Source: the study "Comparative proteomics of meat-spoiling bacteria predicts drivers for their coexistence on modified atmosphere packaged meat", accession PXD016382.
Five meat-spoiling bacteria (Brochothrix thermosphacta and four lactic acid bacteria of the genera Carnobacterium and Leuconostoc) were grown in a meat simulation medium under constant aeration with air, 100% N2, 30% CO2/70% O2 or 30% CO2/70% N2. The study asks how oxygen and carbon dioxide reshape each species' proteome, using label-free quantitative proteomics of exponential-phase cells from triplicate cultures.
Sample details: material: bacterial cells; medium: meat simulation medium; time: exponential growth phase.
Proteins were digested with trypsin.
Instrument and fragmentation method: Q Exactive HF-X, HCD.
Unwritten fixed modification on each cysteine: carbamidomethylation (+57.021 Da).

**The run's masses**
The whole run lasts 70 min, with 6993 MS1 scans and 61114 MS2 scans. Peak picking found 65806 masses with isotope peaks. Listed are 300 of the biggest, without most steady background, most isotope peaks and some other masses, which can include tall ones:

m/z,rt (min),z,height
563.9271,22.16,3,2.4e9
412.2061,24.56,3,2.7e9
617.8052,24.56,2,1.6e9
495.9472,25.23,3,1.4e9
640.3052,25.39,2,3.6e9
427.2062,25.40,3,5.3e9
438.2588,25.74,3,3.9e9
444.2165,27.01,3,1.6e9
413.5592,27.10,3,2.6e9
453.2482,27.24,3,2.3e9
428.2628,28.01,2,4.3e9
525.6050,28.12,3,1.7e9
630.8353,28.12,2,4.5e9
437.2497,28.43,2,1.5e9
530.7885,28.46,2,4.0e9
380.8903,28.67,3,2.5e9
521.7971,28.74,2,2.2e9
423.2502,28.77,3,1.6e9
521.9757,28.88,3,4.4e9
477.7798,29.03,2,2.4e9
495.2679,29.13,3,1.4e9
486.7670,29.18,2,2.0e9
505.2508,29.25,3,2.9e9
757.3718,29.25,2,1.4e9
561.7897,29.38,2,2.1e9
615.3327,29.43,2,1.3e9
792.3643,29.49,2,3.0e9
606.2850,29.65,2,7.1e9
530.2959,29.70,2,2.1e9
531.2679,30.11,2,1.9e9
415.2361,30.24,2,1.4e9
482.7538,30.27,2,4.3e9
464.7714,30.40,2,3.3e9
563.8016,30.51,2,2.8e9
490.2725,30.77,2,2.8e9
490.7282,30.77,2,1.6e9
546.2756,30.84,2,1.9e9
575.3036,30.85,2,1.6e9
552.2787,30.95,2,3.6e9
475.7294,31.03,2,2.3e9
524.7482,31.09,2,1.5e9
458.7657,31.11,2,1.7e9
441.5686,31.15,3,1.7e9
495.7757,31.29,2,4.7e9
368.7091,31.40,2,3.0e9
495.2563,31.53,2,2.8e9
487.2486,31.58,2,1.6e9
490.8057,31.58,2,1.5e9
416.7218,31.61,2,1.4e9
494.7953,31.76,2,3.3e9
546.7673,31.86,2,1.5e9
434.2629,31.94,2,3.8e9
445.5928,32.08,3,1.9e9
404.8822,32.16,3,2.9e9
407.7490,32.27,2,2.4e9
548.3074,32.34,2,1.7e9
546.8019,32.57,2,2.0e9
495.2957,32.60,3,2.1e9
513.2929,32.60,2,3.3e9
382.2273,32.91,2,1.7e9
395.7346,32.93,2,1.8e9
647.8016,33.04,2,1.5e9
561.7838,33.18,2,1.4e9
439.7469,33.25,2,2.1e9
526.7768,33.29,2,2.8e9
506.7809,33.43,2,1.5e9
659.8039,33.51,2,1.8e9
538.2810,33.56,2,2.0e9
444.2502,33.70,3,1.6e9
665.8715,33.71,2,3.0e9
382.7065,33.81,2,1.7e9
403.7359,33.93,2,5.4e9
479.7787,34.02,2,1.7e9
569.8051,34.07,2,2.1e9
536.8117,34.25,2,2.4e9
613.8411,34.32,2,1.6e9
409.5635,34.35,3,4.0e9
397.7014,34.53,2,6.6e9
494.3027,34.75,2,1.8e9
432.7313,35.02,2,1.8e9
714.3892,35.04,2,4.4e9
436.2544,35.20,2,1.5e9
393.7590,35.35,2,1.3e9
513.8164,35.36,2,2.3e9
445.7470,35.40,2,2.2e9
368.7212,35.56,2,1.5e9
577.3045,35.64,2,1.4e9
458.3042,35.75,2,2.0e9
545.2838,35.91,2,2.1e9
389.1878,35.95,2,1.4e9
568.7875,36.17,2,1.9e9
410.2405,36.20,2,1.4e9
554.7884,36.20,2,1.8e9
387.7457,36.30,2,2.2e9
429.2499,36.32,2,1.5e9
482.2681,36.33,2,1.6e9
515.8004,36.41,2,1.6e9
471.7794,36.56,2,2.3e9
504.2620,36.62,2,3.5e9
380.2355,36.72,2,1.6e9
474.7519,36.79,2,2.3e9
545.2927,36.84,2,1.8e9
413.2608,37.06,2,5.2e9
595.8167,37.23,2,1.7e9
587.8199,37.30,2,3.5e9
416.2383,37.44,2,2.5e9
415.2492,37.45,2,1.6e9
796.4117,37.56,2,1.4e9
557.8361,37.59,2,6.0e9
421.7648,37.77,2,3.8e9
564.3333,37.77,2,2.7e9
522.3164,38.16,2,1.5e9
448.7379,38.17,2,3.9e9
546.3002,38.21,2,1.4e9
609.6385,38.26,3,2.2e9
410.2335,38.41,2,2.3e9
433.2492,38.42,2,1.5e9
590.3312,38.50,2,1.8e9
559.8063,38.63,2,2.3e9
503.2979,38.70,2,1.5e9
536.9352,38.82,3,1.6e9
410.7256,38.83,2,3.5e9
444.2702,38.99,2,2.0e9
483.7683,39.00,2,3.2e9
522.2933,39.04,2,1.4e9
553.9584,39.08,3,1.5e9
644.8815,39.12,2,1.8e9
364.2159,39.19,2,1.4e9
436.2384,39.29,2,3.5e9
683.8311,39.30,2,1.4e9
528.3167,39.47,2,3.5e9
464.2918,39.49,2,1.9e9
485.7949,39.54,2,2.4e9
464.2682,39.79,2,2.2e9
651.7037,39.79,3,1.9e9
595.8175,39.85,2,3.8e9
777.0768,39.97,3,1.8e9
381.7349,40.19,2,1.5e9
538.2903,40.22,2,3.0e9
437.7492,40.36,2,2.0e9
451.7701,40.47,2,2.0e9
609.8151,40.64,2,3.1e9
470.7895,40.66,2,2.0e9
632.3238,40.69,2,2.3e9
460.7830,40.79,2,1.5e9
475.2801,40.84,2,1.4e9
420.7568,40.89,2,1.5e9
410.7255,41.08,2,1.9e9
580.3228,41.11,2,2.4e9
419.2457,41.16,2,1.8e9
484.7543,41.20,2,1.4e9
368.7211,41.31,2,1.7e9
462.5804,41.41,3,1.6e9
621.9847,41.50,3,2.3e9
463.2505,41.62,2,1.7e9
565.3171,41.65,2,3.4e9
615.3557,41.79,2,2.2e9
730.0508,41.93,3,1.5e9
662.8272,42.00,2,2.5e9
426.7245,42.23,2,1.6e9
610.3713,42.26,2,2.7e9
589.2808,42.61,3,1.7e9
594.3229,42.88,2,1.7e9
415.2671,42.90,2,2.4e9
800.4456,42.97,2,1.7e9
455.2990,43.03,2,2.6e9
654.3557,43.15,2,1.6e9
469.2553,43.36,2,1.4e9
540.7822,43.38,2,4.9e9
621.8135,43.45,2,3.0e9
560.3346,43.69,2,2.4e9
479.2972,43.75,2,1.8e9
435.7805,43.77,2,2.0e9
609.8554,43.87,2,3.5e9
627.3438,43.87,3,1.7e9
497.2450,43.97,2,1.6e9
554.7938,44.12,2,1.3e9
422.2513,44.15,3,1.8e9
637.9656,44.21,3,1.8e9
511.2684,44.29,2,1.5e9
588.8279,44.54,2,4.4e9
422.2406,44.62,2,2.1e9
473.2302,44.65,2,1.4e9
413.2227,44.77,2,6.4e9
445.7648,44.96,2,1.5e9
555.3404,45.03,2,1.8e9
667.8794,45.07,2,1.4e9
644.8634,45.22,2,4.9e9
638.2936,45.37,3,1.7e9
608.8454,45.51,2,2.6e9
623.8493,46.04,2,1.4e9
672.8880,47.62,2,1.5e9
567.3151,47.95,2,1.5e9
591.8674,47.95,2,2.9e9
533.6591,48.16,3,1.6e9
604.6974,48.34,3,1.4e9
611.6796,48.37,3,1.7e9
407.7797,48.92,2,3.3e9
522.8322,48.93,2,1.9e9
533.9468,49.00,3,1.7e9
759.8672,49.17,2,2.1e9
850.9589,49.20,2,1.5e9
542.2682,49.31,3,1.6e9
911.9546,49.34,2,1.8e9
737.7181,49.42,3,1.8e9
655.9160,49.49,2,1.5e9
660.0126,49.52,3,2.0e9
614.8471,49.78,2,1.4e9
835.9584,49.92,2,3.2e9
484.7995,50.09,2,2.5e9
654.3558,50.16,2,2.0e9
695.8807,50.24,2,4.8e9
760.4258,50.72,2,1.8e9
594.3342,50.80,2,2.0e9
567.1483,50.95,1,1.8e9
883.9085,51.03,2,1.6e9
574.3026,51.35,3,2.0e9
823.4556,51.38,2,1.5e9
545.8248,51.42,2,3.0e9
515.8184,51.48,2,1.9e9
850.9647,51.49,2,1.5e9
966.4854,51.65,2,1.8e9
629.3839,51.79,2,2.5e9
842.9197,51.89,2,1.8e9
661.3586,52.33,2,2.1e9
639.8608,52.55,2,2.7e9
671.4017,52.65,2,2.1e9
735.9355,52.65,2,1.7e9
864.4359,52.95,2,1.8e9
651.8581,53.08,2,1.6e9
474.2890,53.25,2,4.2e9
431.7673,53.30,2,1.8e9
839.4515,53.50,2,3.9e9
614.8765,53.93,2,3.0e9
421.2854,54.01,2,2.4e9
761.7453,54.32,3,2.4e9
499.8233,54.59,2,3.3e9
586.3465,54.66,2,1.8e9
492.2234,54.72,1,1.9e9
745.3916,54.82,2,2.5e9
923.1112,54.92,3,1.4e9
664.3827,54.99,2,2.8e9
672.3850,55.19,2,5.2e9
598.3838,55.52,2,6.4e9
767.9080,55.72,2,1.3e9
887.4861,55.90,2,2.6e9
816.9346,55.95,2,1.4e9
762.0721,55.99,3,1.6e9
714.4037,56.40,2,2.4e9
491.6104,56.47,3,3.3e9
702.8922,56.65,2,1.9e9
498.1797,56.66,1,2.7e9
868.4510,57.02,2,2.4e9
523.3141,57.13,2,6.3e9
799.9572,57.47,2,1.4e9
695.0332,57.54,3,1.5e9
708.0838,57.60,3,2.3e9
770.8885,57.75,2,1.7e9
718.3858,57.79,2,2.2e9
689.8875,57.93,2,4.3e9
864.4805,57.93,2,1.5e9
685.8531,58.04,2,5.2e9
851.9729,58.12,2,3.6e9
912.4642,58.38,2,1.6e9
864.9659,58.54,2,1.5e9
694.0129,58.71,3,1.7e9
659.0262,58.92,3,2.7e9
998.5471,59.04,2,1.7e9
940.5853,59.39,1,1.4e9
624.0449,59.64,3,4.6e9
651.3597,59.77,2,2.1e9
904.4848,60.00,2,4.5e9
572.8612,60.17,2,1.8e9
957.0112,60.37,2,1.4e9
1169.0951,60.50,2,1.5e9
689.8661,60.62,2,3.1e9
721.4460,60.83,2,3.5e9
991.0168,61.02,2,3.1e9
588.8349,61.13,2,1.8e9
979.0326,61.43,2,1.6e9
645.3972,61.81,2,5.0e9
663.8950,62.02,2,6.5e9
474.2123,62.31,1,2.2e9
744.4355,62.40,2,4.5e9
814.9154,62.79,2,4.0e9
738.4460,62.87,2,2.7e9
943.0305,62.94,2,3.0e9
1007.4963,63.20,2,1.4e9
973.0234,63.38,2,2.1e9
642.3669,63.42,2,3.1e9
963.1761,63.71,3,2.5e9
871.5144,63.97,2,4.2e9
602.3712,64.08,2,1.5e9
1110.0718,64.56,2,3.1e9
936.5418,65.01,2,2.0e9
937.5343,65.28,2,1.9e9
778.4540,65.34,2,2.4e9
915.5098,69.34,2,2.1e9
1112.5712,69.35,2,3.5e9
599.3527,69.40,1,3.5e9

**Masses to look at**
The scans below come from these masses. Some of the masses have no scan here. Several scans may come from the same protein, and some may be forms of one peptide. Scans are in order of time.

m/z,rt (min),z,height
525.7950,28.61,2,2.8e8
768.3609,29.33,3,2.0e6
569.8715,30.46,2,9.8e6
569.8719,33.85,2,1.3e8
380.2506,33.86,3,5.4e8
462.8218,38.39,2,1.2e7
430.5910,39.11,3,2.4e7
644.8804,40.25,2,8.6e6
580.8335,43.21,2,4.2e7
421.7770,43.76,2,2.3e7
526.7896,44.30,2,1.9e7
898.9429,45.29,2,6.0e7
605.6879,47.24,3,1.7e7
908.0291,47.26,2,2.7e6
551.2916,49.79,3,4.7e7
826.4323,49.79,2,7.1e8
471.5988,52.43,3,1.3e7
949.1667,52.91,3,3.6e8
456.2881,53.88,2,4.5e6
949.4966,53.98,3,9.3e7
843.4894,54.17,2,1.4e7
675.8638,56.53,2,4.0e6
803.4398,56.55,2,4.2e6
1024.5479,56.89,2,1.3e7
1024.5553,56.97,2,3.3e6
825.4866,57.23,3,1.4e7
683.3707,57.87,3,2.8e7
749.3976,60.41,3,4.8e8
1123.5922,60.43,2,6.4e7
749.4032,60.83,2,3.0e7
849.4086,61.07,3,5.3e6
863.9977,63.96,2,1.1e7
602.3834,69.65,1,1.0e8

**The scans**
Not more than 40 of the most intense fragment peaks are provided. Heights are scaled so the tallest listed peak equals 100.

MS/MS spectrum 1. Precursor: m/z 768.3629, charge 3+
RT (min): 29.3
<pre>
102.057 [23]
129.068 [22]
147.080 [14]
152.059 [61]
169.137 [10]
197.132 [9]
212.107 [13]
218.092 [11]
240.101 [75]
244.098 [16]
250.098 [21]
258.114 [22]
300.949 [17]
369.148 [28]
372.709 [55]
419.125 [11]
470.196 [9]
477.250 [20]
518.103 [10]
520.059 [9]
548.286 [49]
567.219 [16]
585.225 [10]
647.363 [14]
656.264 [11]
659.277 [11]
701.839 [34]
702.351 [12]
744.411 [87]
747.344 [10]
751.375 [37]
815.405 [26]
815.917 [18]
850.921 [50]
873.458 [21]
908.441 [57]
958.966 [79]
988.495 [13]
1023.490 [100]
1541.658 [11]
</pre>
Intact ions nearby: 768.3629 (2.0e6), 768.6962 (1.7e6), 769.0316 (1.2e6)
Assigned peaks: 1023.49 is y18^2+, 744.41 is y7, 958.97 is y17^2+, 240.10 is b2-H2O, 908.44 is y16^2+, 372.71 is y7^2+, 850.92 is y15^2+, 548.29 is y5, 751.38 is y13^2+, 701.84 is y12^2+, 369.15 is b3-H2O, 815.41 is y14^2+, 102.06 is a1, 258.11 is b2, 873.46 is y8, 477.25 is y4, 647.36 is y6, 988.50 is y9, 1541.66 is b13-H2O, 656.26 is b6-H2O, 169.14 is PV-CO internal, 585.23 is b5-H2O, 197.13 is PV internal, 470.20 is b4-H2O
What it could be: {"EQETDAQVREEDEPVASQSR": 0.99}
Protein: WxL domain-containing protein (CKN69_04005, A0A7Z8D154)

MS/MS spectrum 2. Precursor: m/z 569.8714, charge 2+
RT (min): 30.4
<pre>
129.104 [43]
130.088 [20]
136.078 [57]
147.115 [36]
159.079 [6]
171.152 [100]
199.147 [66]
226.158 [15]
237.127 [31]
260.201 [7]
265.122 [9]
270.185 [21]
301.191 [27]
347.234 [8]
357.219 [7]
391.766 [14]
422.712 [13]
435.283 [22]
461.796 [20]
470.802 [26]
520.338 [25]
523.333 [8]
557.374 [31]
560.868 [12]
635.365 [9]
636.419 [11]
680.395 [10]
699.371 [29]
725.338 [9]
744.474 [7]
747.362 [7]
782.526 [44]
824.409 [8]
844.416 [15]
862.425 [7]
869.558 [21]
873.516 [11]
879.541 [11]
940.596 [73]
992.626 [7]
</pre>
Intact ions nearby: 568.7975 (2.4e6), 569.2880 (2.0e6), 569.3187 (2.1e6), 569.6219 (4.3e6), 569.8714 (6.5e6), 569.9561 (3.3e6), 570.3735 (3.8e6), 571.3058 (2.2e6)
Assigned peaks: 171.15 is a2, 940.60 is y9, 199.15 is b2, 782.53 is y7, 129.10 is y1-H2O, 147.12 is y1, 557.37 is y5, 470.80 is y9^2+, 520.34 is y10^2+, 435.28 is y8^2+, 869.56 is y8, 270.19 is b3, 130.09 is y1-NH3, 461.80 is y9-H2O^2+, 226.16 is PK internal, 391.77 is y7^2+, 560.87 is prec-H2O^2+, 636.42 is PKPISI internal, 879.54 is b9, 523.33 is PKPIS internal, 347.23 is y3, 357.22 is b4, 992.63 is b10, 260.20 is y2, 159.08 is AS internal
What it could be: {"VVASPKPISIK": 0.99}
Protein: Carbamate kinase (arcC, A0AAW8RBD1)

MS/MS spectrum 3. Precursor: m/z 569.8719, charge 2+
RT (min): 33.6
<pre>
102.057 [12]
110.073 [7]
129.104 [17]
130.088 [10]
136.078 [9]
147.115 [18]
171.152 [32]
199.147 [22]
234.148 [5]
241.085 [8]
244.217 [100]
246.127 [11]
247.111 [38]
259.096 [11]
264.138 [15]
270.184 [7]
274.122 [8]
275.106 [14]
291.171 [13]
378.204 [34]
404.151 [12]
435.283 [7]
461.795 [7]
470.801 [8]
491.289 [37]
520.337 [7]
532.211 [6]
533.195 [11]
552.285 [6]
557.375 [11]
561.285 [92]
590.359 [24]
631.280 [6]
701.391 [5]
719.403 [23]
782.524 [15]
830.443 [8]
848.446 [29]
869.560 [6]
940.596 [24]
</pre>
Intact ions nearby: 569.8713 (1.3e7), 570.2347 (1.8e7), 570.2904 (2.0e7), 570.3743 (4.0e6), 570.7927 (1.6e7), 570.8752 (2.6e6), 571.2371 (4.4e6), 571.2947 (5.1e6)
The same precursor as scan 2, but 3 min later. Recurring here: that scan's y1, y5, y7, y8, y8^2+, y9, y9^2+ and y10^2+.
Assigned peaks: 171.15 is a2, 940.60 is y9, 199.15 is b2, 147.12 is y1, 129.10 is y1-H2O, 782.52 is y7, 557.38 is y5, 130.09 is y1-NH3, 470.80 is y9^2+, 520.34 is y10^2+, 435.28 is y8^2+, 461.80 is y9-H2O^2+, 270.18 is b3, 869.56 is y8
What it could be: {"VVASPKPISIK": 0.99}
Protein: Carbamate kinase (arcC, A0AAW8RBD1)
Probable second peptide in the scan: QYEEVLSGSK [z=2] - 234.15 is y2, 291.17 is y3, 378.20 is y4, 491.29 is y5, 590.36 is y6, 719.40 is y7, 848.45 is y8

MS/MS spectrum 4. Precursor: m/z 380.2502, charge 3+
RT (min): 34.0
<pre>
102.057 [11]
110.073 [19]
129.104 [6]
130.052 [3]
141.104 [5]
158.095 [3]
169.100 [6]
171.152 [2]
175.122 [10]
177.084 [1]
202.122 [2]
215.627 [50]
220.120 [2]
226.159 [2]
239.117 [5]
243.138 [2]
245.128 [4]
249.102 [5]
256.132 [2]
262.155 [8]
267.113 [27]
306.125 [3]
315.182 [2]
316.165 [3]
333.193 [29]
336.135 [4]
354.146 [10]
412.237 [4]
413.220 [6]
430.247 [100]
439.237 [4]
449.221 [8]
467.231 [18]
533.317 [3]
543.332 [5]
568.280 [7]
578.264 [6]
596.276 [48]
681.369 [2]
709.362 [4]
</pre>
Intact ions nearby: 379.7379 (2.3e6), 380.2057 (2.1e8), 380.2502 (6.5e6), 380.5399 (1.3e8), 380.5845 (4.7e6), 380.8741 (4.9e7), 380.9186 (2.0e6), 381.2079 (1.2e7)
Assigned peaks: 171.15 is a2
What it could be: {"VVASPKPISIK": 0.60}
Protein: Carbamate kinase (arcC, A0AAW8RBD1), if the peptide is right

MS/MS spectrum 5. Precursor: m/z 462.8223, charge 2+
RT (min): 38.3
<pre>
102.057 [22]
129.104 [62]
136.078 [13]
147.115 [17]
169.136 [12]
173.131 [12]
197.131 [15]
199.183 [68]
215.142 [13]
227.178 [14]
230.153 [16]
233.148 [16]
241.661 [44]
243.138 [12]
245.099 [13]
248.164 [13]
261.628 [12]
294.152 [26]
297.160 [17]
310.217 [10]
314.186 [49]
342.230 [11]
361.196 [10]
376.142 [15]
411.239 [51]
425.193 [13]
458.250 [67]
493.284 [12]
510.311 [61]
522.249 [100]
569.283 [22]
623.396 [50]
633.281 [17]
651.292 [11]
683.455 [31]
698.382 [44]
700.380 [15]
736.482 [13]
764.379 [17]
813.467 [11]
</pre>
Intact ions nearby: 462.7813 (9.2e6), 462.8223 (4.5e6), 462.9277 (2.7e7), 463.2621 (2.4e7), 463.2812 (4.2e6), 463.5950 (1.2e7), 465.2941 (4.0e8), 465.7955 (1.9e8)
Assigned peaks: 683.46 is y6, 147.12 is y1, 342.23 is y6^2+
What it could be: {"KLPVLQVK": 0.85}
Protein: Alpha/beta hydrolase (CKN69_13000, A0A7Z8G3C8)

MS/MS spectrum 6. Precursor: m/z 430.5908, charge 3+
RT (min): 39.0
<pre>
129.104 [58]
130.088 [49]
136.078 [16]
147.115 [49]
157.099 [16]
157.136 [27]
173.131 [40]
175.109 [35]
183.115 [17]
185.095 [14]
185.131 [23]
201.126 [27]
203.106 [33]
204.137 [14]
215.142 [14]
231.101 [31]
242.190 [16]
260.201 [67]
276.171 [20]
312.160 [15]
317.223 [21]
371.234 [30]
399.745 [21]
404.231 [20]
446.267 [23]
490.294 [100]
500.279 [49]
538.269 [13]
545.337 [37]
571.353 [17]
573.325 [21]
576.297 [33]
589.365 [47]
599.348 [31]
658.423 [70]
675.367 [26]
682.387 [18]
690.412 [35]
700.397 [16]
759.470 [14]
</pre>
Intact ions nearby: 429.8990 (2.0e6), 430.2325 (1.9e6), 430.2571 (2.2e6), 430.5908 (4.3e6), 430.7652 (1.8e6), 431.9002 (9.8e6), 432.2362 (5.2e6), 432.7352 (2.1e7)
Assigned peaks: 490.29 is y4, 260.20 is y2, 129.10 is y1-H2O, 500.28 is b4, 130.09 is y1-NH3, 147.12 is y1, 589.37 is y5, 173.13 is VT-CO internal, 690.41 is y6, 203.11 is TE-CO internal, 599.35 is b5, 231.10 is TE internal, 371.23 is b3, 201.13 is VT internal, 682.39 is b6-H2O, 183.12 is VT-H2O internal, 571.35 is y5-H2O, 242.19 is b2, 700.40 is b6
What it could be: {"KLEEVTVTELK as its M+1 isotope": 0.99}
Protein: Carbamate kinase (arcC, A0AAW8RBD1)

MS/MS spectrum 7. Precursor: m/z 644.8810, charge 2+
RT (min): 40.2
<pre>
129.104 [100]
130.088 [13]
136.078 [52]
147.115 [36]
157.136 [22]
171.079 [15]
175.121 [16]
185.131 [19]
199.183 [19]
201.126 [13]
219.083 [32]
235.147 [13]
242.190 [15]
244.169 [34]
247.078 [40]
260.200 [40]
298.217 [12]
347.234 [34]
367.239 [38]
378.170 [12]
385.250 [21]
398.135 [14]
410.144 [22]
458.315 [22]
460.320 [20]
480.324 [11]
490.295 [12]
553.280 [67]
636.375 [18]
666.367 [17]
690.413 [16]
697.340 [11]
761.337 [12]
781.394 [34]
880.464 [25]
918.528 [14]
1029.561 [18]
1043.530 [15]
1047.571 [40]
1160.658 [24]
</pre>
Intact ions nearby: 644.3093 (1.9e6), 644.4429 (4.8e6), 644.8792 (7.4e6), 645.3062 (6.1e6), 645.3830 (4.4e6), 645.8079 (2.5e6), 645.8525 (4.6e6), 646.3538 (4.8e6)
Assigned peaks: 129.10 is y1-H2O, 1047.57 is y9, 260.20 is y2, 147.12 is y1, 1160.66 is y10, 1029.56 is b9, 690.41 is y6, 242.19 is b2, 918.53 is y8, 130.09 is y1-NH3, 490.30 is y4
What it could be: {"KLEEVTVTELK": 0.99}
Protein: Carbamate kinase (arcC, A0AAW8RBD1)

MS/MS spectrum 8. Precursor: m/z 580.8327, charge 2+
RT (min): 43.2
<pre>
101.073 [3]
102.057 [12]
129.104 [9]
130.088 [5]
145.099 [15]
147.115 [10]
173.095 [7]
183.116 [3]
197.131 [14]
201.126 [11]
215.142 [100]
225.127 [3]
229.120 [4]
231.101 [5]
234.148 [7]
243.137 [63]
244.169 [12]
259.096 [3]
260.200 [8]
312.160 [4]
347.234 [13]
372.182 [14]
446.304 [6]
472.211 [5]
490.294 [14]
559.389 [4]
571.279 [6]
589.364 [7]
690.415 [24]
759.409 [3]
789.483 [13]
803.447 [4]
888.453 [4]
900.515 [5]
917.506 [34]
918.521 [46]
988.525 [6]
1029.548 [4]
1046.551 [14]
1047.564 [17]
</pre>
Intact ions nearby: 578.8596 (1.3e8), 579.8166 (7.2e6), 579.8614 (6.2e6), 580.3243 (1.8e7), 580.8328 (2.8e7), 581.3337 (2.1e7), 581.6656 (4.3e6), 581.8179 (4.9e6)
Against scan 7, the neutral mass is about 128.10 Da lighter. Recurring here: that scan's y1, y2, y4, y6, y8 and y9.
Assigned peaks: 215.14 is a2, 243.14 is b2, 918.52 is y8, 690.42 is y6, 1047.56 is y9, 490.29 is y4, 372.18 is b3, 789.48 is y7, 102.06 is imm. E, 201.13 is VT internal, 147.12 is y1, 129.10 is y1-H2O, 260.20 is y2, 589.36 is y5, 130.09 is y1-NH3, 900.52 is y8-H2O, 231.10 is TE internal, 229.12 is EV internal, 183.12 is VT-H2O internal, 259.10 is EE internal, 225.13 is b2-H2O
What it could be: {"LEEVTVTELK": 0.99}
Protein: Carbamate kinase (arcC, A0AAW8RBD1)
Probable second peptide in the scan: IEGGDELVLSK [z=2] - 234.15 is y2, 347.23 is y3, 446.30 is y4, 472.21 is b5, 559.39 is y5, 917.51 is y9, 1046.55 is y10

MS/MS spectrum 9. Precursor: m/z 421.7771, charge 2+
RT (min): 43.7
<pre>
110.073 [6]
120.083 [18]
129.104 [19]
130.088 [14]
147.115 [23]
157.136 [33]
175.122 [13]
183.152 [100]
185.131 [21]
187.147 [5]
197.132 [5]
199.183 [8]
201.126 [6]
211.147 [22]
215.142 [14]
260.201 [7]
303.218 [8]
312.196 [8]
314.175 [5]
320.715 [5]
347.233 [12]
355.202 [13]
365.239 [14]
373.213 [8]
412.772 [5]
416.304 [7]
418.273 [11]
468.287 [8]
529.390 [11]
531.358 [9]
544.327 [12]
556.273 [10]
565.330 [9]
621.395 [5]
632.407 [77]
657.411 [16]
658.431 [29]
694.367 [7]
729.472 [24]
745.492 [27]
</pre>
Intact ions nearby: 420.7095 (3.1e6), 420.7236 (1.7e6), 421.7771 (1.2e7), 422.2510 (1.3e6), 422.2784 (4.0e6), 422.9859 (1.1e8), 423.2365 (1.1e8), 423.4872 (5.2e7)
Assigned peaks: 183.15 is a2, 632.41 is y6, 157.14 is LA-CO internal, 745.49 is y7, 147.12 is y1, 211.15 is b2, 185.13 is LA internal, 129.10 is y1-H2O, 215.14 is IT internal, 130.09 is y1-NH3, 347.23 is y3, 418.27 is y4, 531.36 is y5, 312.20 is b3, 373.21 is TLAS internal, 260.20 is y2, 201.13 is y4-NH3^2+, 412.77 is prec-H2O^2+, 187.15 is IT-CO internal, 197.13 is IT-H2O internal
What it could be: {"PITLASIK": 0.99}
Protein: Veg family protein (CKN69_09100, A0A2R8A3H6)

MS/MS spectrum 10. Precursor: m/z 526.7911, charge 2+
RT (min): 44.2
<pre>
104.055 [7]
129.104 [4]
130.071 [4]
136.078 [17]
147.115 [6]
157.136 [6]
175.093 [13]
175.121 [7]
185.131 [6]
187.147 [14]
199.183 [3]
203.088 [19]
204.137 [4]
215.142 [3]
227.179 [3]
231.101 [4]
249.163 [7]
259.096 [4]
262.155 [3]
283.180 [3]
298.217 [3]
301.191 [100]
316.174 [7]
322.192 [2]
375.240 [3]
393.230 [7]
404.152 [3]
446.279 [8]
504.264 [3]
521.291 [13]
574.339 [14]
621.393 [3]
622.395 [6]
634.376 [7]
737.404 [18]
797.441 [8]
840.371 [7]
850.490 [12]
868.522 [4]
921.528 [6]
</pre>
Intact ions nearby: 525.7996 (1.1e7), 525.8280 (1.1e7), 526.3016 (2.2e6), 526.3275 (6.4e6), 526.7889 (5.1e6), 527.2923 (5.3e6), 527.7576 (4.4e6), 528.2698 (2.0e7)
Assigned peaks: 203.09 is b2, 737.40 is y6, 136.08 is imm. Y, 574.34 is y5, 175.09 is a2, 850.49 is y7, 446.28 is y4, 104.06 is imm. M, 316.17 is b3, 175.12 is y1, 921.53 is y8, 262.16 is y2, 375.24 is y3
What it could be: {"MALYQAISR": 0.99}
Protein: Membrane protein insertase YidC (yidC, A0A7Z8CZP7)

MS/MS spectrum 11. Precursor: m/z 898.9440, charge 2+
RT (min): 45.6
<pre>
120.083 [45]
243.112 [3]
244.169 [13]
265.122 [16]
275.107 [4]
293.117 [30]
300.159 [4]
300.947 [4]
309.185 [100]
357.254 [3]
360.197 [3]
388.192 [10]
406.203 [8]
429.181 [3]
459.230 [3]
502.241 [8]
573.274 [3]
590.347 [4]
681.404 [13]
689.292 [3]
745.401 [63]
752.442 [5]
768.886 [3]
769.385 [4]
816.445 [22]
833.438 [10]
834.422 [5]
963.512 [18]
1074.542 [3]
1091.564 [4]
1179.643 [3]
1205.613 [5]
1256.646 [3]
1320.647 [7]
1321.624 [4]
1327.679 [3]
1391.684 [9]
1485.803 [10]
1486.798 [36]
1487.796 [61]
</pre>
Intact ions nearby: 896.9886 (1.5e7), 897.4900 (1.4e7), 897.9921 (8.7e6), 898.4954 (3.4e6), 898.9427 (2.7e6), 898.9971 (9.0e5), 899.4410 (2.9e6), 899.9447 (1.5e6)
Assigned peaks: 745.40 is y7, 120.08 is imm. F, 293.12 is b2, 816.45 is y8, 963.51 is y9, 265.12 is a2, 244.17 is y2, 681.40 is y7-CH4SO, 388.19 is b3-H2O, 1391.68 is y13, 406.20 is b3, 502.24 is PGSM[+15.9949]L internal, 1320.65 is y12, 752.44 is y8-CH4SO, 1205.61 is y11, 834.42 is y15^2+, 275.11 is b2-H2O, 300.16 is IAD internal, 1091.56 is y10, 459.23 is b4-H2O, 429.18 is ADNQ internal, 689.29 is b6-NH3, 357.25 is y3, 1327.68 is y13-CH4SO, 1074.54 is y10-NH3, 1256.65 is y12-CH4SO, 243.11 is NQ internal
What it could be: {"EYIADNQFAPGSM[+15.9949]LPK": 0.99}
Protein: Carbamate kinase (arcC, A0AAW8RBD1)

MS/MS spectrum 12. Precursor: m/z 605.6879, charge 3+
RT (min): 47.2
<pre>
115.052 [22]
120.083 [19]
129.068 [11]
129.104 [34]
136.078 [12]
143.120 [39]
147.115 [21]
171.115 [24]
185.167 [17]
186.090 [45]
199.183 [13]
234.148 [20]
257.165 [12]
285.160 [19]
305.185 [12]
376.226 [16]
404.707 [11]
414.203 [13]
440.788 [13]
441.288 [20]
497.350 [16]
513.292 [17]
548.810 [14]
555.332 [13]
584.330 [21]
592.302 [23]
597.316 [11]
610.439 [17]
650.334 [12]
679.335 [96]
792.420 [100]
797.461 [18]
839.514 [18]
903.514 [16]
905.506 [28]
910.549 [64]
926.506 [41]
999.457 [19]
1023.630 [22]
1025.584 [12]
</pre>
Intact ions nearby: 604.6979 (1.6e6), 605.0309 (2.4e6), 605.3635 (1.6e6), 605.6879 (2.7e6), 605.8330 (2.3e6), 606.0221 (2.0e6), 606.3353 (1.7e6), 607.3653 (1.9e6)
Assigned peaks: 792.42 is y8, 679.34 is y7, 910.55 is b10, 143.12 is VA-CO internal, 129.10 is y1-H2O, 905.51 is y9, 171.12 is VA internal, 592.30 is y6, 1023.63 is b11, 115.05 is GG internal, 147.12 is y1, 839.51 is b9, 610.44 is b6, 497.35 is b5, 376.23 is y4, 305.19 is y3
What it could be: {"KVVVALGGN[+0.9840]AILSTDASAK": 0.95}
Protein: Carbamate kinase (arcC, A0AAW8RBD1)

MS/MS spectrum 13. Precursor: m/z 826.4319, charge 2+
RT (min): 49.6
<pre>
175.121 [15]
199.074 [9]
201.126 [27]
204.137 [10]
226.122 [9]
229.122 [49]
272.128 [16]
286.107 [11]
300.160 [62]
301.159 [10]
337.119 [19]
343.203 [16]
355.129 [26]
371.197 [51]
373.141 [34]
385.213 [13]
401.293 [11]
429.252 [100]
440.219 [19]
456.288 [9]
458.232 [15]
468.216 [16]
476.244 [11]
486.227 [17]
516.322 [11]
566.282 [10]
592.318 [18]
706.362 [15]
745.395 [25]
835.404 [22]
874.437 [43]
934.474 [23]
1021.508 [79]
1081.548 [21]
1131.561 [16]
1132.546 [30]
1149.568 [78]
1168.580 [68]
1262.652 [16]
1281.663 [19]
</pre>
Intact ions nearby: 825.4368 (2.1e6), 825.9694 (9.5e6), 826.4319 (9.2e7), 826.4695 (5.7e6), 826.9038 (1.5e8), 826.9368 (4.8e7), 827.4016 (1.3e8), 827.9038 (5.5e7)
Assigned peaks: 429.25 is y4, 1168.58 is y10, 300.16 is b3, 371.20 is b4, 229.12 is b2, 201.13 is a2, 934.47 is y8, 835.40 is y7, 1081.55 is y9, 1281.66 is y11, 592.32 is y5, 272.13 is EAA internal, 343.20 is a4, 706.36 is y6, 385.21 is EAAI internal, 204.14 is y2, 226.12 is PQ internal
What it could be: {"VEAAISFVENYPQGK": 0.99}
Protein: Carbamate kinase (arcC, A0AAW8RBD1)
Probable second peptide in the scan: ESSSIQFENDDLLR [z=2] - 175.12 is y1, 401.29 is y3, 516.32 is y4, 745.40 is y6, 874.44 is y7, 1021.51 is y8, 1149.57 is y9, 1262.65 is y10

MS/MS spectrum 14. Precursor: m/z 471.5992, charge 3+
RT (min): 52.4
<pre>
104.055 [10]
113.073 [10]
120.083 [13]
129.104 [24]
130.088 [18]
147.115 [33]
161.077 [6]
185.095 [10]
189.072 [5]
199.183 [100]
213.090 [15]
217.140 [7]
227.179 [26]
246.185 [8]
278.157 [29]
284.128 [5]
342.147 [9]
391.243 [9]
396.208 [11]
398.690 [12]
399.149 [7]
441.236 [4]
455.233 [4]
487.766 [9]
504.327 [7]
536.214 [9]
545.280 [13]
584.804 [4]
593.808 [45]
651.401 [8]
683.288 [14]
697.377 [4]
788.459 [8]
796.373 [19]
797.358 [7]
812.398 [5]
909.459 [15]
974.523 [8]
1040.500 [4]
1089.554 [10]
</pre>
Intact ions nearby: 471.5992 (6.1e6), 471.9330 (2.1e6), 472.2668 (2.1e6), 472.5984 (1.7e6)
Assigned peaks: 199.18 is a2, 593.81 is y10^2+, 147.12 is y1, 278.16 is y2, 227.18 is b2, 129.10 is y1-H2O, 130.09 is y1-NH3, 909.46 is b8, 213.09 is PD internal, 683.29 is PDADHF internal, 120.08 is imm. F, 545.28 is y9^2+, 396.21 is y10^3+, 185.10 is PD-CO internal, 1089.55 is y9, 104.06 is imm. M, 391.24 is y3, 536.21 is PDADH internal, 487.77 is y8^2+, 651.40 is y5, 788.46 is y6, 974.52 is y8, 504.33 is y4, 284.13 is PDA internal, 455.23 is b8^2+, 584.80 is y10-H2O^2+
What it could be: {"IIPDADHFLIMK": 0.99}
Protein: Alpha/beta hydrolase (CKN69_13000, A0A7Z8G3C8)

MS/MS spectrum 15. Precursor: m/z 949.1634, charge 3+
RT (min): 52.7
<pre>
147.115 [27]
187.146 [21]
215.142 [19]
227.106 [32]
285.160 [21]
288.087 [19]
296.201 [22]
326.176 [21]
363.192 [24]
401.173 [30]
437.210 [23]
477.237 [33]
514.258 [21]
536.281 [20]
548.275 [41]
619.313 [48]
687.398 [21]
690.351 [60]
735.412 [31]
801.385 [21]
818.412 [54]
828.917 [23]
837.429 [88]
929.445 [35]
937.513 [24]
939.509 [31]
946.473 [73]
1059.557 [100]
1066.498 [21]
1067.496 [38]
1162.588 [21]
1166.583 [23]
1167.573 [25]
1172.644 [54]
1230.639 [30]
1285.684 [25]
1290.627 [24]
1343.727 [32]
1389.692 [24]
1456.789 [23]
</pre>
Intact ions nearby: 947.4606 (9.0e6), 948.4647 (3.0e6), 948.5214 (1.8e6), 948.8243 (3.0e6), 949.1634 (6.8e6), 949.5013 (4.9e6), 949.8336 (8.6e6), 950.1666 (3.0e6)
Assigned peaks: 1059.56 is y10, 837.43 is b17^2+, 946.47 is y9, 690.35 is y7, 1172.64 is y11, 818.41 is y8, 619.31 is y6, 548.28 is y5, 929.45 is y9-NH3, 477.24 is y4, 401.17 is b4, 147.12 is y1, 363.19 is y3, 1290.63 is b13, 1389.69 is b14, 1456.79 is y14, 828.92 is b17-NH3^2+, 801.39 is y8-NH3, 514.26 is b5, 285.16 is QVG internal, 288.09 is b3
What it could be: {"GDDLIVSHGNGPQVGNLLLQQAAANSEK": 0.99}
Protein: Carbamate kinase (arcC, A0AAW8RBD1)

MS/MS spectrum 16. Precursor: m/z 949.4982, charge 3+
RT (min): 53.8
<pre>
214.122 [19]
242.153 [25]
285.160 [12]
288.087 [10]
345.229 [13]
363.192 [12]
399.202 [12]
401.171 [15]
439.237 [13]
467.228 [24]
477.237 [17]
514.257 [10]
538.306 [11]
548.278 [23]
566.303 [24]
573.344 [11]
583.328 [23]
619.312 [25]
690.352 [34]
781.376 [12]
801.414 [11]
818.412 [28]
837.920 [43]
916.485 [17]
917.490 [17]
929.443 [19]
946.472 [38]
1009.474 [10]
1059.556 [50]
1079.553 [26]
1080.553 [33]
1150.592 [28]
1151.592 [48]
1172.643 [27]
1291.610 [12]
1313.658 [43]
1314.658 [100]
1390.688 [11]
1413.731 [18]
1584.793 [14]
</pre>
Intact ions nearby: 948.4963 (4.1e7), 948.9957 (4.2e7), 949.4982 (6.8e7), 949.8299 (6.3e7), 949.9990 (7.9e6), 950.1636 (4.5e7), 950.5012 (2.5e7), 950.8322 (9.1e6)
Relative to scan 15, the neutral mass is about 1.00 Da heavier. Recurring here: scan 15's y4, y5, y6, y7, y8, y9, y10 and y11. Moved by the same mass, divided by the ion's charge: scan 15's b13 to 1291.61, b14 to 1390.69, b17^2+ to 837.92.
Assigned peaks: 1059.56 is y10, 837.92 is b17^2+, 946.47 is y9, 690.35 is y7, 818.41 is y8, 1172.64 is y11, 242.15 is LQ internal, 619.31 is y6, 548.28 is y5, 214.12 is AAA internal, 929.44 is y9-NH3, 477.24 is y4, 401.17 is b4, 1291.61 is b13, 399.20 is QVGN internal, 781.38 is b16^2+, 363.19 is y3, 285.16 is QVG internal, 1390.69 is b14, 1009.47 is b10, 514.26 is b5, 288.09 is b3
What it could be: {"GDDLIVSHGN[+0.9840]GPQVGNLLLQQAAANSEK": 0.95}
Protein: Carbamate kinase (arcC, A0AAW8RBD1)

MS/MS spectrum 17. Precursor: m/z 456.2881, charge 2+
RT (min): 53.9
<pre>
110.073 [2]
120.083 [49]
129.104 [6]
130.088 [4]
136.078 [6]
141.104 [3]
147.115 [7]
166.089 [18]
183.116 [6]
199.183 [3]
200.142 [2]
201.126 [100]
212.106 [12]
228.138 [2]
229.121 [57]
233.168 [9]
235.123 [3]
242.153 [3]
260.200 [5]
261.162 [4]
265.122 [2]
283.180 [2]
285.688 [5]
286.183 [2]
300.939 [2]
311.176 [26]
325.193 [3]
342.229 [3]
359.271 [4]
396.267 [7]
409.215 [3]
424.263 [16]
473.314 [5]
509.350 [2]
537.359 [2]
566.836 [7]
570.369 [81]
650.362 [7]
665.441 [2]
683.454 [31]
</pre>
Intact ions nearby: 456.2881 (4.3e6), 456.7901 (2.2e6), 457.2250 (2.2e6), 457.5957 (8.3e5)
Assigned peaks: 201.13 is a2, 570.37 is y5, 229.12 is b2, 683.45 is y6, 311.18 is PNV internal, 424.26 is LPNV internal, 212.11 is PN internal, 147.12 is y1, 129.10 is y1-H2O, 285.69 is y5^2+, 260.20 is y2, 473.31 is y4, 359.27 is y3, 130.09 is y1-NH3, 325.19 is LPN internal, 342.23 is y6^2+
What it could be: {"DLLPNVLK": 0.99}
Protein: Exonuclease (CKN69_08475, A0A7Z8CY13)

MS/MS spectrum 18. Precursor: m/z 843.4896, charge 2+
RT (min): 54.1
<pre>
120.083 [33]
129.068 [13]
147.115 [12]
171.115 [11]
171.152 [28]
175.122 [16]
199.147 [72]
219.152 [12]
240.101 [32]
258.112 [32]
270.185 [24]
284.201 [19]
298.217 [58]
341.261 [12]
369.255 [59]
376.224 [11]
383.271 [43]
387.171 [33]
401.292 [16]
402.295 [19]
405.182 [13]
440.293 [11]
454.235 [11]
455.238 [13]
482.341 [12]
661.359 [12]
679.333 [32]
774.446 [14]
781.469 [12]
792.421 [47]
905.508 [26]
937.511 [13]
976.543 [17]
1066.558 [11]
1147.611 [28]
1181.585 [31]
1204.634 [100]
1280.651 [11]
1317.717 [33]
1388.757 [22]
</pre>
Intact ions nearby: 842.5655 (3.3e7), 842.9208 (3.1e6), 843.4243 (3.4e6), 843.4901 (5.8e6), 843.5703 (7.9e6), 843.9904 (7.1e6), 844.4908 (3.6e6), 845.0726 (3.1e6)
Relative to scan 12, this peptide measures about 129.08 Da lighter. The peaks in common include that scan's y1, y4, y7, y8 and y9. Moved by the same mass: scan 12's b10 to 781.47 (b9 here).
Assigned peaks: 1204.63 is y13, 199.15 is b2, 369.26 is b4, 298.22 is b3, 792.42 is y8, 383.27 is VVAL internal, 1317.72 is y14, 679.33 is y7, 171.15 is a2, 1147.61 is y12, 905.51 is y9, 270.19 is VVA internal, 1388.76 is y15, 284.20 is VAL internal, 976.54 is y10, 147.12 is y1, 482.34 is b5, 341.26 is a4, 781.47 is b9, 171.12 is VA internal, 376.22 is y4
What it could be: {"VVVALGGNAILSTDASAK": 0.99}
Protein: Carbamate kinase (arcC, A0AAW8RBD1)
Probable second peptide in the scan: EQFVDEYLNEASIK [z=2] - 258.11 is b2, 405.18 is b3, 661.36 is y6, 774.45 is y7, 937.51 is y8, 1066.56 is y9, 1181.59 is y10, 1280.65 is y11

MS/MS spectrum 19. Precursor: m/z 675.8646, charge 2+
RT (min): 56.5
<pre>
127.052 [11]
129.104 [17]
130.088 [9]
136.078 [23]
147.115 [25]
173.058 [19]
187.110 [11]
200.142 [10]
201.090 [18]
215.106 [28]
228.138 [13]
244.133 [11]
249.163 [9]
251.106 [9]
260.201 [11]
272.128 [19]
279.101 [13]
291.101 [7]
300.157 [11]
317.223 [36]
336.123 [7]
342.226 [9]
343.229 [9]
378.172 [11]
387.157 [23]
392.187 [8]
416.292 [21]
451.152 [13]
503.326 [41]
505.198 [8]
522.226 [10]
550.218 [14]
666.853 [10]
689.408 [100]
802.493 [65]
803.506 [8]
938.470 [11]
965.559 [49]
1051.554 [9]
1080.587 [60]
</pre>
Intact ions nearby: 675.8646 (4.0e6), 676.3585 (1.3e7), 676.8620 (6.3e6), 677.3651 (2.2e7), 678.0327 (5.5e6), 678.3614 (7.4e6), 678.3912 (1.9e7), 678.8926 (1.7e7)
Assigned peaks: 147.12 is y1, 201.09 is b2, 129.10 is y1-H2O, 938.47 is y8, 300.16 is b3, 666.85 is prec-H2O^2+, 130.09 is y1-NH3, 1051.55 is y9
What it could be: {"EAVIDKDFASQK": 0.50, "KDVTM[+15.9949]TENVLGK": 0.05}
Protein: Carbamate kinase (arcC, A0AAW8RBD1), if the peptide is right

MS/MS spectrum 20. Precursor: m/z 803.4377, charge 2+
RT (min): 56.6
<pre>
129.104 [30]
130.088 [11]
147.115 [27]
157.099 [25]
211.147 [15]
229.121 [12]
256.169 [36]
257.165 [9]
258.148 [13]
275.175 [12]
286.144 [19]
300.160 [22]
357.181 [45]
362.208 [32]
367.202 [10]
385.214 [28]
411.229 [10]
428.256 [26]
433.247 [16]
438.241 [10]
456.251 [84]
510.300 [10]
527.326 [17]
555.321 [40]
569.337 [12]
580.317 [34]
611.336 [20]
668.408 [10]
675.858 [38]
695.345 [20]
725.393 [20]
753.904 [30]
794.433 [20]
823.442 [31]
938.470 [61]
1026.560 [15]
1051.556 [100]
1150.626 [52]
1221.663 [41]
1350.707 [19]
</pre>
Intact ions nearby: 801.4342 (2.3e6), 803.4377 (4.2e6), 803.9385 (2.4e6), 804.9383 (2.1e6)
Assigned peaks: 1051.56 is y9, 456.25 is b5, 938.47 is y8, 1150.63 is y10, 357.18 is GVEA internal, 1221.66 is y11, 555.32 is b6, 675.86 is y12^2+, 256.17 is b3, 580.32 is y5, 362.21 is y3, 823.44 is y7, 129.10 is a2, 753.90 is y14^2+, 385.21 is b4, 147.12 is y1, 428.26 is a5, 157.10 is b2, 300.16 is VEA internal, 794.43 is prec-H2O^2+, 611.34 is y11^2+, 695.35 is y6, 725.39 is y13^2+, 286.14 is GVE internal, 1350.71 is y12, 527.33 is a6, 433.25 is y4, 1026.56 is b10, 258.15 is y2-NH3, 229.12 is VE internal, 275.18 is y2, 130.09 is y1-NH3, 668.41 is b7, 438.24 is b5-H2O, 367.20 is b4-H2O, 257.17 is y2-H2O
What it could be: {"VGVEAVIDKDFASQK": 0.99}
Protein: Carbamate kinase (arcC, A0AAW8RBD1)

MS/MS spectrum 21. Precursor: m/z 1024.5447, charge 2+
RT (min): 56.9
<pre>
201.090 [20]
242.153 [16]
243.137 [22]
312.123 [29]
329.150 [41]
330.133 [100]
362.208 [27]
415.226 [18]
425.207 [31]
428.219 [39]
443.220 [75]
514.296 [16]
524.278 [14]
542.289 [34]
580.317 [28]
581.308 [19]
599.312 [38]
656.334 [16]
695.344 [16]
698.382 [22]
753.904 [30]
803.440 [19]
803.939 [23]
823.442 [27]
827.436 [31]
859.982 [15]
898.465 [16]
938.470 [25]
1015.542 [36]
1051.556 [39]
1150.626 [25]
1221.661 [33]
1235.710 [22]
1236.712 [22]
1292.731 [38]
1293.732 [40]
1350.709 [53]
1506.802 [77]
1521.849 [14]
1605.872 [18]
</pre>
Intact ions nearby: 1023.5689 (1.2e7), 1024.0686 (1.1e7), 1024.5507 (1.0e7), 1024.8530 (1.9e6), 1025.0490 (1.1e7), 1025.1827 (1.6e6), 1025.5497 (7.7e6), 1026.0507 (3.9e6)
Relative to scan 20, this peptide measures about 442.21 Da heavier. Recurring here: that scan's y6, y7, y8, y9, y10, y11, y12 and y14^2+. Shifted by that mass: that scan's b2 to 599.31 (b6 here), b3 to 698.38 (b7 here), b5 to 898.47 (b9 here).
Assigned peaks: 330.13 is b3, 1506.80 is y14, 443.22 is b4, 1350.71 is y12, 1051.56 is y9, 599.31 is b6, 1015.54 is prec-H2O^2+, 542.29 is b5, 1221.66 is y11, 425.21 is b4-H2O, 753.90 is y14^2+, 312.12 is b3-H2O, 580.32 is y5, 362.21 is y3, 823.44 is y7, 938.47 is y8, 1150.63 is y10, 803.94 is y15^2+ isotope, 243.14 is EL internal, 698.38 is b7, 201.09 is b2, 803.44 is y15^2+, 1605.87 is y15, 415.23 is a4, 695.34 is y6, 898.47 is b9, 514.30 is a5, 859.98 is y16^2+, 524.28 is b5-H2O
What it could be: {"EAELVGVEAVIDKDFASQK": 0.99}
Protein: Carbamate kinase (arcC, A0AAW8RBD1)

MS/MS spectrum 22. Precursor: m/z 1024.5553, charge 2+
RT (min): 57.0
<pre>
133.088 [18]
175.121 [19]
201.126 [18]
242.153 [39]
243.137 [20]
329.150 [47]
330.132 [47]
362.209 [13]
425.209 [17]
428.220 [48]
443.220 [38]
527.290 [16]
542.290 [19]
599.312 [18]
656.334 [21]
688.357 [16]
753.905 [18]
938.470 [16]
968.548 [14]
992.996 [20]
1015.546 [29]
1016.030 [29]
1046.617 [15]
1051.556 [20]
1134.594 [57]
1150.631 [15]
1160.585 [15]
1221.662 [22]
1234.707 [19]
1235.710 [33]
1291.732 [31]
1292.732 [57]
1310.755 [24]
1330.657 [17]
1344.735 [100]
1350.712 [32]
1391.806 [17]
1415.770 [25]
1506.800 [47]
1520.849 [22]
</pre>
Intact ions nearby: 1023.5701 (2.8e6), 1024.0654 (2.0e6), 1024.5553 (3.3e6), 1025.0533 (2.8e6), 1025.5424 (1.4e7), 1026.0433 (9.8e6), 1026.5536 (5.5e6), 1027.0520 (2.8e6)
Same precursor as scan 21 and at about the same time. Recurring here: scan 21's y3, y8, y9, y10, y11, y12, y14 and y14^2+.
Assigned peaks: 330.13 is b3, 1506.80 is y14, 443.22 is b4, 1350.71 is y12, 1015.55 is prec-H2O^2+, 1016.03 is prec-NH3^2+, 1221.66 is y11, 1051.56 is y9, 542.29 is b5, 753.91 is y14^2+, 599.31 is b6, 425.21 is b4-H2O, 938.47 is y8, 1150.63 is y10, 362.21 is y3
What it could be: {"EAELVGVEAVIDKDFASQK": 0.90}
Protein: Carbamate kinase (arcC, A0AAW8RBD1)
Probable second peptide in the scan: DVNVVEVGPGIGALTEHLAR [z=2] - 175.12 is y1, 329.15 is b3, 428.22 is b4, 527.29 is b5, 656.33 is b6, 1234.71 is y12, 1291.73 is y13

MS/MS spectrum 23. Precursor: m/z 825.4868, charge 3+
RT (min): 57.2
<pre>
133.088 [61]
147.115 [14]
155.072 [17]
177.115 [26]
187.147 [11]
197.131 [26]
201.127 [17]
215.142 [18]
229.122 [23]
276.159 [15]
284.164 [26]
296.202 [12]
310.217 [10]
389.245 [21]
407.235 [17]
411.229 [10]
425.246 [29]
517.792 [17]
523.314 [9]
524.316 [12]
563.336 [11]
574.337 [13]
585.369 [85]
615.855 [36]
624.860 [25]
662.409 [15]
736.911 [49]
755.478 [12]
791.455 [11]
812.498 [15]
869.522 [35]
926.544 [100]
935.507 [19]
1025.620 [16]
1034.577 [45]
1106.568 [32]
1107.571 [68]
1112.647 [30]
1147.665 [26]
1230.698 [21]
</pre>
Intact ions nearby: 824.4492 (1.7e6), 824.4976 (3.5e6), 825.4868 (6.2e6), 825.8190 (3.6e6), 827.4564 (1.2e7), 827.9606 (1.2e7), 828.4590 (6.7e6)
Assigned peaks: 926.54 is y10, 585.37 is y5, 1034.58 is b10, 615.86 is b12-H2O^2+, 869.52 is y9, 1112.65 is y12, 1147.67 is b11, 197.13 is PV internal, 624.86 is b12^2+, 229.12 is VE internal, 1230.70 is b12-H2O, 389.25 is y3, 935.51 is b9, 215.14 is LT internal, 517.79 is b10^2+, 201.13 is IS internal, 1025.62 is y11, 276.16 is y2, 662.41 is b6, 812.50 is y8, 147.12 is y1, 574.34 is b11^2+, 755.48 is y7, 563.34 is b5, 791.46 is b7, 187.15 is LT-CO internal, 310.22 is IPV internal
What it could be: {"VVNHLVESGVLTISVGGGGIPVIEK as its M+1 isotope": 0.99}
Protein: Carbamate kinase (arcC, A0AAW8RBD1)

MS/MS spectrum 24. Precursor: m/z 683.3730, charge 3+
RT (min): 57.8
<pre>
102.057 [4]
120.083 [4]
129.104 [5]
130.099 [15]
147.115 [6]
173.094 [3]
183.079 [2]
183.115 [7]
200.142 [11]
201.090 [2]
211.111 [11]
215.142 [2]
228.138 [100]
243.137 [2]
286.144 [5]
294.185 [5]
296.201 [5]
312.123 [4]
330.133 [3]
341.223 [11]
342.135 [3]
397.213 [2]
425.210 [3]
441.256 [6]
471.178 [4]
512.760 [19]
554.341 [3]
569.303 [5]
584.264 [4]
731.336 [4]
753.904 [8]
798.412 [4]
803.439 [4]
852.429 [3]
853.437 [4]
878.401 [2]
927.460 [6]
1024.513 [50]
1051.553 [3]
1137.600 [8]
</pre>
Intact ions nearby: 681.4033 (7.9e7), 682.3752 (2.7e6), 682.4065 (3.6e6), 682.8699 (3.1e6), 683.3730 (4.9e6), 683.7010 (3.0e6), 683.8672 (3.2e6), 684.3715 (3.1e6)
Same neutral mass as scan 22, in a different charge state. The peaks in common include that scan's b3, y9 and y14^2+.
Assigned peaks: 753.90 is y14^2+, 147.12 is y1, 129.10 is y1-H2O, 120.08 is imm. F, 102.06 is a1, 312.12 is b3-H2O, 803.44 is y15^2+, 1051.55 is y9, 330.13 is b3, 425.21 is b4-H2O, 173.09 is a2, 183.08 is b2-H2O, 201.09 is b2
What it could be: {"EAELVGVEAVIDKDFASQK": 0.90}
Protein: Carbamate kinase (arcC, A0AAW8RBD1)
Probable second peptide in the scan: LNLPEDELFFK [z=2] - 228.14 is b2, 294.19 is y2, 341.22 is b3, 441.26 is y3, 554.34 is y4, 798.41 is y6, 927.46 is y7, 1024.51 is y8, 1137.60 is y9

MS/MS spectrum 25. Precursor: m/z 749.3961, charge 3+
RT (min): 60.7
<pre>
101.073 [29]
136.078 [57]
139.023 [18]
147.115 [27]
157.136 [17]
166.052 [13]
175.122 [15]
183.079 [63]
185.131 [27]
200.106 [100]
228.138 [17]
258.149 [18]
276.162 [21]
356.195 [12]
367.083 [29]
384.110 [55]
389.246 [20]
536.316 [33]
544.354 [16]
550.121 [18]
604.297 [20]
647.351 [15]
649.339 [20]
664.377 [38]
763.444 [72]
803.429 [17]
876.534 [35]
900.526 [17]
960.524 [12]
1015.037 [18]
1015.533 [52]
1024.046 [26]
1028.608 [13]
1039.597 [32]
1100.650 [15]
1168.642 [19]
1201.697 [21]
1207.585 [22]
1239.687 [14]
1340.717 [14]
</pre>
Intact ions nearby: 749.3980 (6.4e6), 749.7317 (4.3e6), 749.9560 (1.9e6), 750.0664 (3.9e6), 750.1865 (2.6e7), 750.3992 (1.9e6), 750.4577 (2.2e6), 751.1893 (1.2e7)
Assigned peaks: 200.11 is b2, 763.44 is y6, 183.08 is b2-NH3, 136.08 is imm. Y, 1015.53 is y17-NH3^2+, 664.38 is y5, 876.53 is y7, 536.32 is y4, 1039.60 is y8, 101.07 is imm. Q, 185.13 is AL internal, 147.12 is y1, 1024.05 is y17^2+, 1207.59 is b11, 276.16 is y2, 389.25 is y3, 604.30 is b11^2+, 1168.64 is y9, 258.15 is y2-H2O, 1015.04 is y17-H2O^2+, 157.14 is AL-CO internal, 803.43 is y13^2+, 228.14 is VQ internal, 647.35 is y5-NH3, 1340.72 is y11, 1239.69 is y10
What it could be: {"AQQEALHQTAEYLVQFIEK": 0.99}
Protein: Carbamate kinase (arcC, A0AAW8RBD1)

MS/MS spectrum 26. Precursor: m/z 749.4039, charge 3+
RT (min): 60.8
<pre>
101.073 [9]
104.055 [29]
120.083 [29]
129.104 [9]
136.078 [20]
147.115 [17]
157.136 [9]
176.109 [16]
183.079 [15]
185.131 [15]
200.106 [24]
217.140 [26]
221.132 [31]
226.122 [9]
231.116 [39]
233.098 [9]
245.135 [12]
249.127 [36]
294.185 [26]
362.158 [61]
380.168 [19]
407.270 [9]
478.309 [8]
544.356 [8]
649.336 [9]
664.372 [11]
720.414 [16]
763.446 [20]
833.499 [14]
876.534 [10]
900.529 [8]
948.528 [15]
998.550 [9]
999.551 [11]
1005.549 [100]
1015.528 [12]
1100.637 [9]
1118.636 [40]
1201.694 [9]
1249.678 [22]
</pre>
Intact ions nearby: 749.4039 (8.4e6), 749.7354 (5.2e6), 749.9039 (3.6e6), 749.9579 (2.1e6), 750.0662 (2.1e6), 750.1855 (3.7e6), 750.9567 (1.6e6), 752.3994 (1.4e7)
The same precursor as scan 25 and at about the same time. Shared peaks include scan 25's b2, y1, y5, y6 and y7.
Assigned peaks: 120.08 is imm. F, 200.11 is b2, 136.08 is imm. Y, 763.45 is y6, 147.12 is y1, 183.08 is b2-NH3, 1015.53 is y17-NH3^2+, 664.37 is y5, 876.53 is y7, 129.10 is y1-H2O, 101.07 is imm. Q
What it could be: {"AQQEALHQTAEYLVQFIEK": 0.90}
Protein: Carbamate kinase (arcC, A0AAW8RBD1)
Probable second peptide in the scan: FTMLGDLNQAIFK [z=2] - 249.13 is b2, 294.19 is y2, 380.17 is b3, 407.27 is y3, 478.31 is y4, 720.41 is y6, 833.50 is y7, 948.53 is y8, 1005.55 is y9, 1118.64 is y10, 1249.68 is y11

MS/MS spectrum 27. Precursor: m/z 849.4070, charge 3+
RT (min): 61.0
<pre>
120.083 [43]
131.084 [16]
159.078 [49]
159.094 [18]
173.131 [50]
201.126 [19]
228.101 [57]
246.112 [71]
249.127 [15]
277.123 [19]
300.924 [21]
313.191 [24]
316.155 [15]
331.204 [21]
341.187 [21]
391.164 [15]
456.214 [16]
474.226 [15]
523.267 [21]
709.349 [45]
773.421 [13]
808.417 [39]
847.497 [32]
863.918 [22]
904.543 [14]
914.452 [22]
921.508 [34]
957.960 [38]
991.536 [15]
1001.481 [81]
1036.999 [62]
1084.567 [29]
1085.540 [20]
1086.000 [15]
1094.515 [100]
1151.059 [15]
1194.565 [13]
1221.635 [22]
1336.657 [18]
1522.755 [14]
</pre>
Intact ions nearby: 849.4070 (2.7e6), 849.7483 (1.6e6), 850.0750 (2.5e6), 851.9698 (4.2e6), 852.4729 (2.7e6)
Assigned peaks: 1094.52 is y18^2+, 1001.48 is y16^2+, 246.11 is b3, 1037.00 is y17^2+, 228.10 is b3-H2O, 173.13 is SI-CO internal, 159.08 is b2, 709.35 is y5, 120.08 is imm. F, 808.42 is y6, 957.96 is y15^2+, 921.51 is y7, 1084.57 is y8, 1221.64 is y9, 914.45 is y14^2+, 863.92 is y13^2+, 341.19 is b4-H2O, 523.27 is y4, 201.13 is SI internal, 159.09 is imm. W, 1336.66 is y10, 456.21 is b5-H2O, 131.08 is a2, 1151.06 is y19^2+, 1086.00 is y18-NH3^2+, 316.16 is SID internal, 474.23 is b5, 1522.76 is y11, 1194.57 is y20^2+
What it could be: {"TGSIDASSTGFWDHYIVWNFSR": 0.99}
Protein: Membrane protein insertase YidC (yidC, A0A7Z8CZP7)

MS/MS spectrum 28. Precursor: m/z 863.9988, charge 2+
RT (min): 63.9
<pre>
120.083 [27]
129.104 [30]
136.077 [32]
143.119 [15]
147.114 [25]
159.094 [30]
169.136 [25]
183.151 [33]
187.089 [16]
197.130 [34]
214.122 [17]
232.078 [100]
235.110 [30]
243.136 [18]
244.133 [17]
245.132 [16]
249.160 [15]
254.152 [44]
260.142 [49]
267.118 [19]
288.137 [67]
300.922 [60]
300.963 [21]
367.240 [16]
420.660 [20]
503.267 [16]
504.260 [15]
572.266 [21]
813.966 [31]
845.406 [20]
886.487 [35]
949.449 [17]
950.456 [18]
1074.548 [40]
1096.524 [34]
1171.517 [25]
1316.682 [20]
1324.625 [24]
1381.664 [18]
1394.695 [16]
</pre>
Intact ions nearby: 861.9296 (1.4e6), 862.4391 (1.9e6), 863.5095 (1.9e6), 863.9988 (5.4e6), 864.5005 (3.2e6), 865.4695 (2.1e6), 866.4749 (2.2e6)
Assigned peaks: -
What it could be: no peptide assigned

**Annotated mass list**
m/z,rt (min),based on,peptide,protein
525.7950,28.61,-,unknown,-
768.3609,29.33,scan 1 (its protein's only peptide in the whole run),EQETDAQVREEDEPVASQSR,WxL domain-containing protein (A0A7Z8D154) (rests on one peptide)
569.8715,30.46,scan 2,VVASPKPISIK,arcC
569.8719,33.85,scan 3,VVASPKPISIK,arcC
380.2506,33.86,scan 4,VVASPKPISIK (uncertain),"arcC, if the peptide is right"
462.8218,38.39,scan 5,KLPVLQVK,Alpha/beta hydrolase (A0A7Z8G3C8)
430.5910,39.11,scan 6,KLEEVTVTELK as its M+1 isotope,arcC
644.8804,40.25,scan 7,KLEEVTVTELK,arcC
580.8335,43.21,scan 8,LEEVTVTELK,arcC
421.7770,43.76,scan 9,PITLASIK,Veg family protein (A0A2R8A3H6)
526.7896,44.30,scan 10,MALYQAISR,yidC
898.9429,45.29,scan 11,EYIADNQFAPGSM[+15.9949]LPK,arcC
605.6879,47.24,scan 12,KVVVALGGN[+0.9840]AILSTDASAK,arcC
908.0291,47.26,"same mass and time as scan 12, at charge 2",KVVVALGGN[+0.9840]AILSTDASAK,arcC
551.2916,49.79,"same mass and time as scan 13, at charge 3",VEAAISFVENYPQGK,arcC
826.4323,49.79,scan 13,VEAAISFVENYPQGK,arcC
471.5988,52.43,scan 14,IIPDADHFLIMK,Alpha/beta hydrolase (A0A7Z8G3C8)
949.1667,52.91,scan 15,GDDLIVSHGNGPQVGNLLLQQAAANSEK,arcC
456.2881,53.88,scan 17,DLLPNVLK,Exonuclease (A0A7Z8CY13)
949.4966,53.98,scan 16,GDDLIVSHGN[+0.9840]GPQVGNLLLQQAAANSEK,arcC
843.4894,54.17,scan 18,VVVALGGNAILSTDASAK,arcC
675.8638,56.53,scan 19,EAVIDKDFASQK (only a guess),"arcC, if the peptide is right"
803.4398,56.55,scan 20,VGVEAVIDKDFASQK,arcC
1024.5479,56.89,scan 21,EAELVGVEAVIDKDFASQK,arcC
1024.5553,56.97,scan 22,EAELVGVEAVIDKDFASQK,arcC
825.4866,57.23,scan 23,VVNHLVESGVLTISVGGGGIPVIEK as its M+1 isotope,arcC
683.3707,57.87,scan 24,EAELVGVEAVIDKDFASQK,arcC
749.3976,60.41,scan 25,AQQEALHQTAEYLVQFIEK,arcC
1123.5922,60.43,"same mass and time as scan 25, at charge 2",AQQEALHQTAEYLVQFIEK,arcC
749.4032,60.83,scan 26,AQQEALHQTAEYLVQFIEK,arcC
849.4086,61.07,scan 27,TGSIDASSTGFWDHYIVWNFSR,yidC
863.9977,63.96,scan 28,unknown,-
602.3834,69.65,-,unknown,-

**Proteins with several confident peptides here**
- Scans 2, 3, 6, 7, 8, 11, 12, 13, 15, 16, 18, 20, 21, 22, 23, 24, 25 and 26: 12 peptides of Carbamate kinase (arcC, A0AAW8RBD1). These scans cover residues 5-70, 162-172, 176-219 and 249-290 of its 314 residues. Scans 4 and 19 may belong here too.
- Scans 5 and 14: 2 peptides of Alpha/beta hydrolase (CKN69_13000, A0A7Z8G3C8). These scans cover residues 129-136 and 209-220 of its 238 residues.
- Scans 10 and 27: 2 peptides of Membrane protein insertase YidC (yidC, A0A7Z8CZP7). These scans cover residues 26-47 and 144-152 of its 279 residues.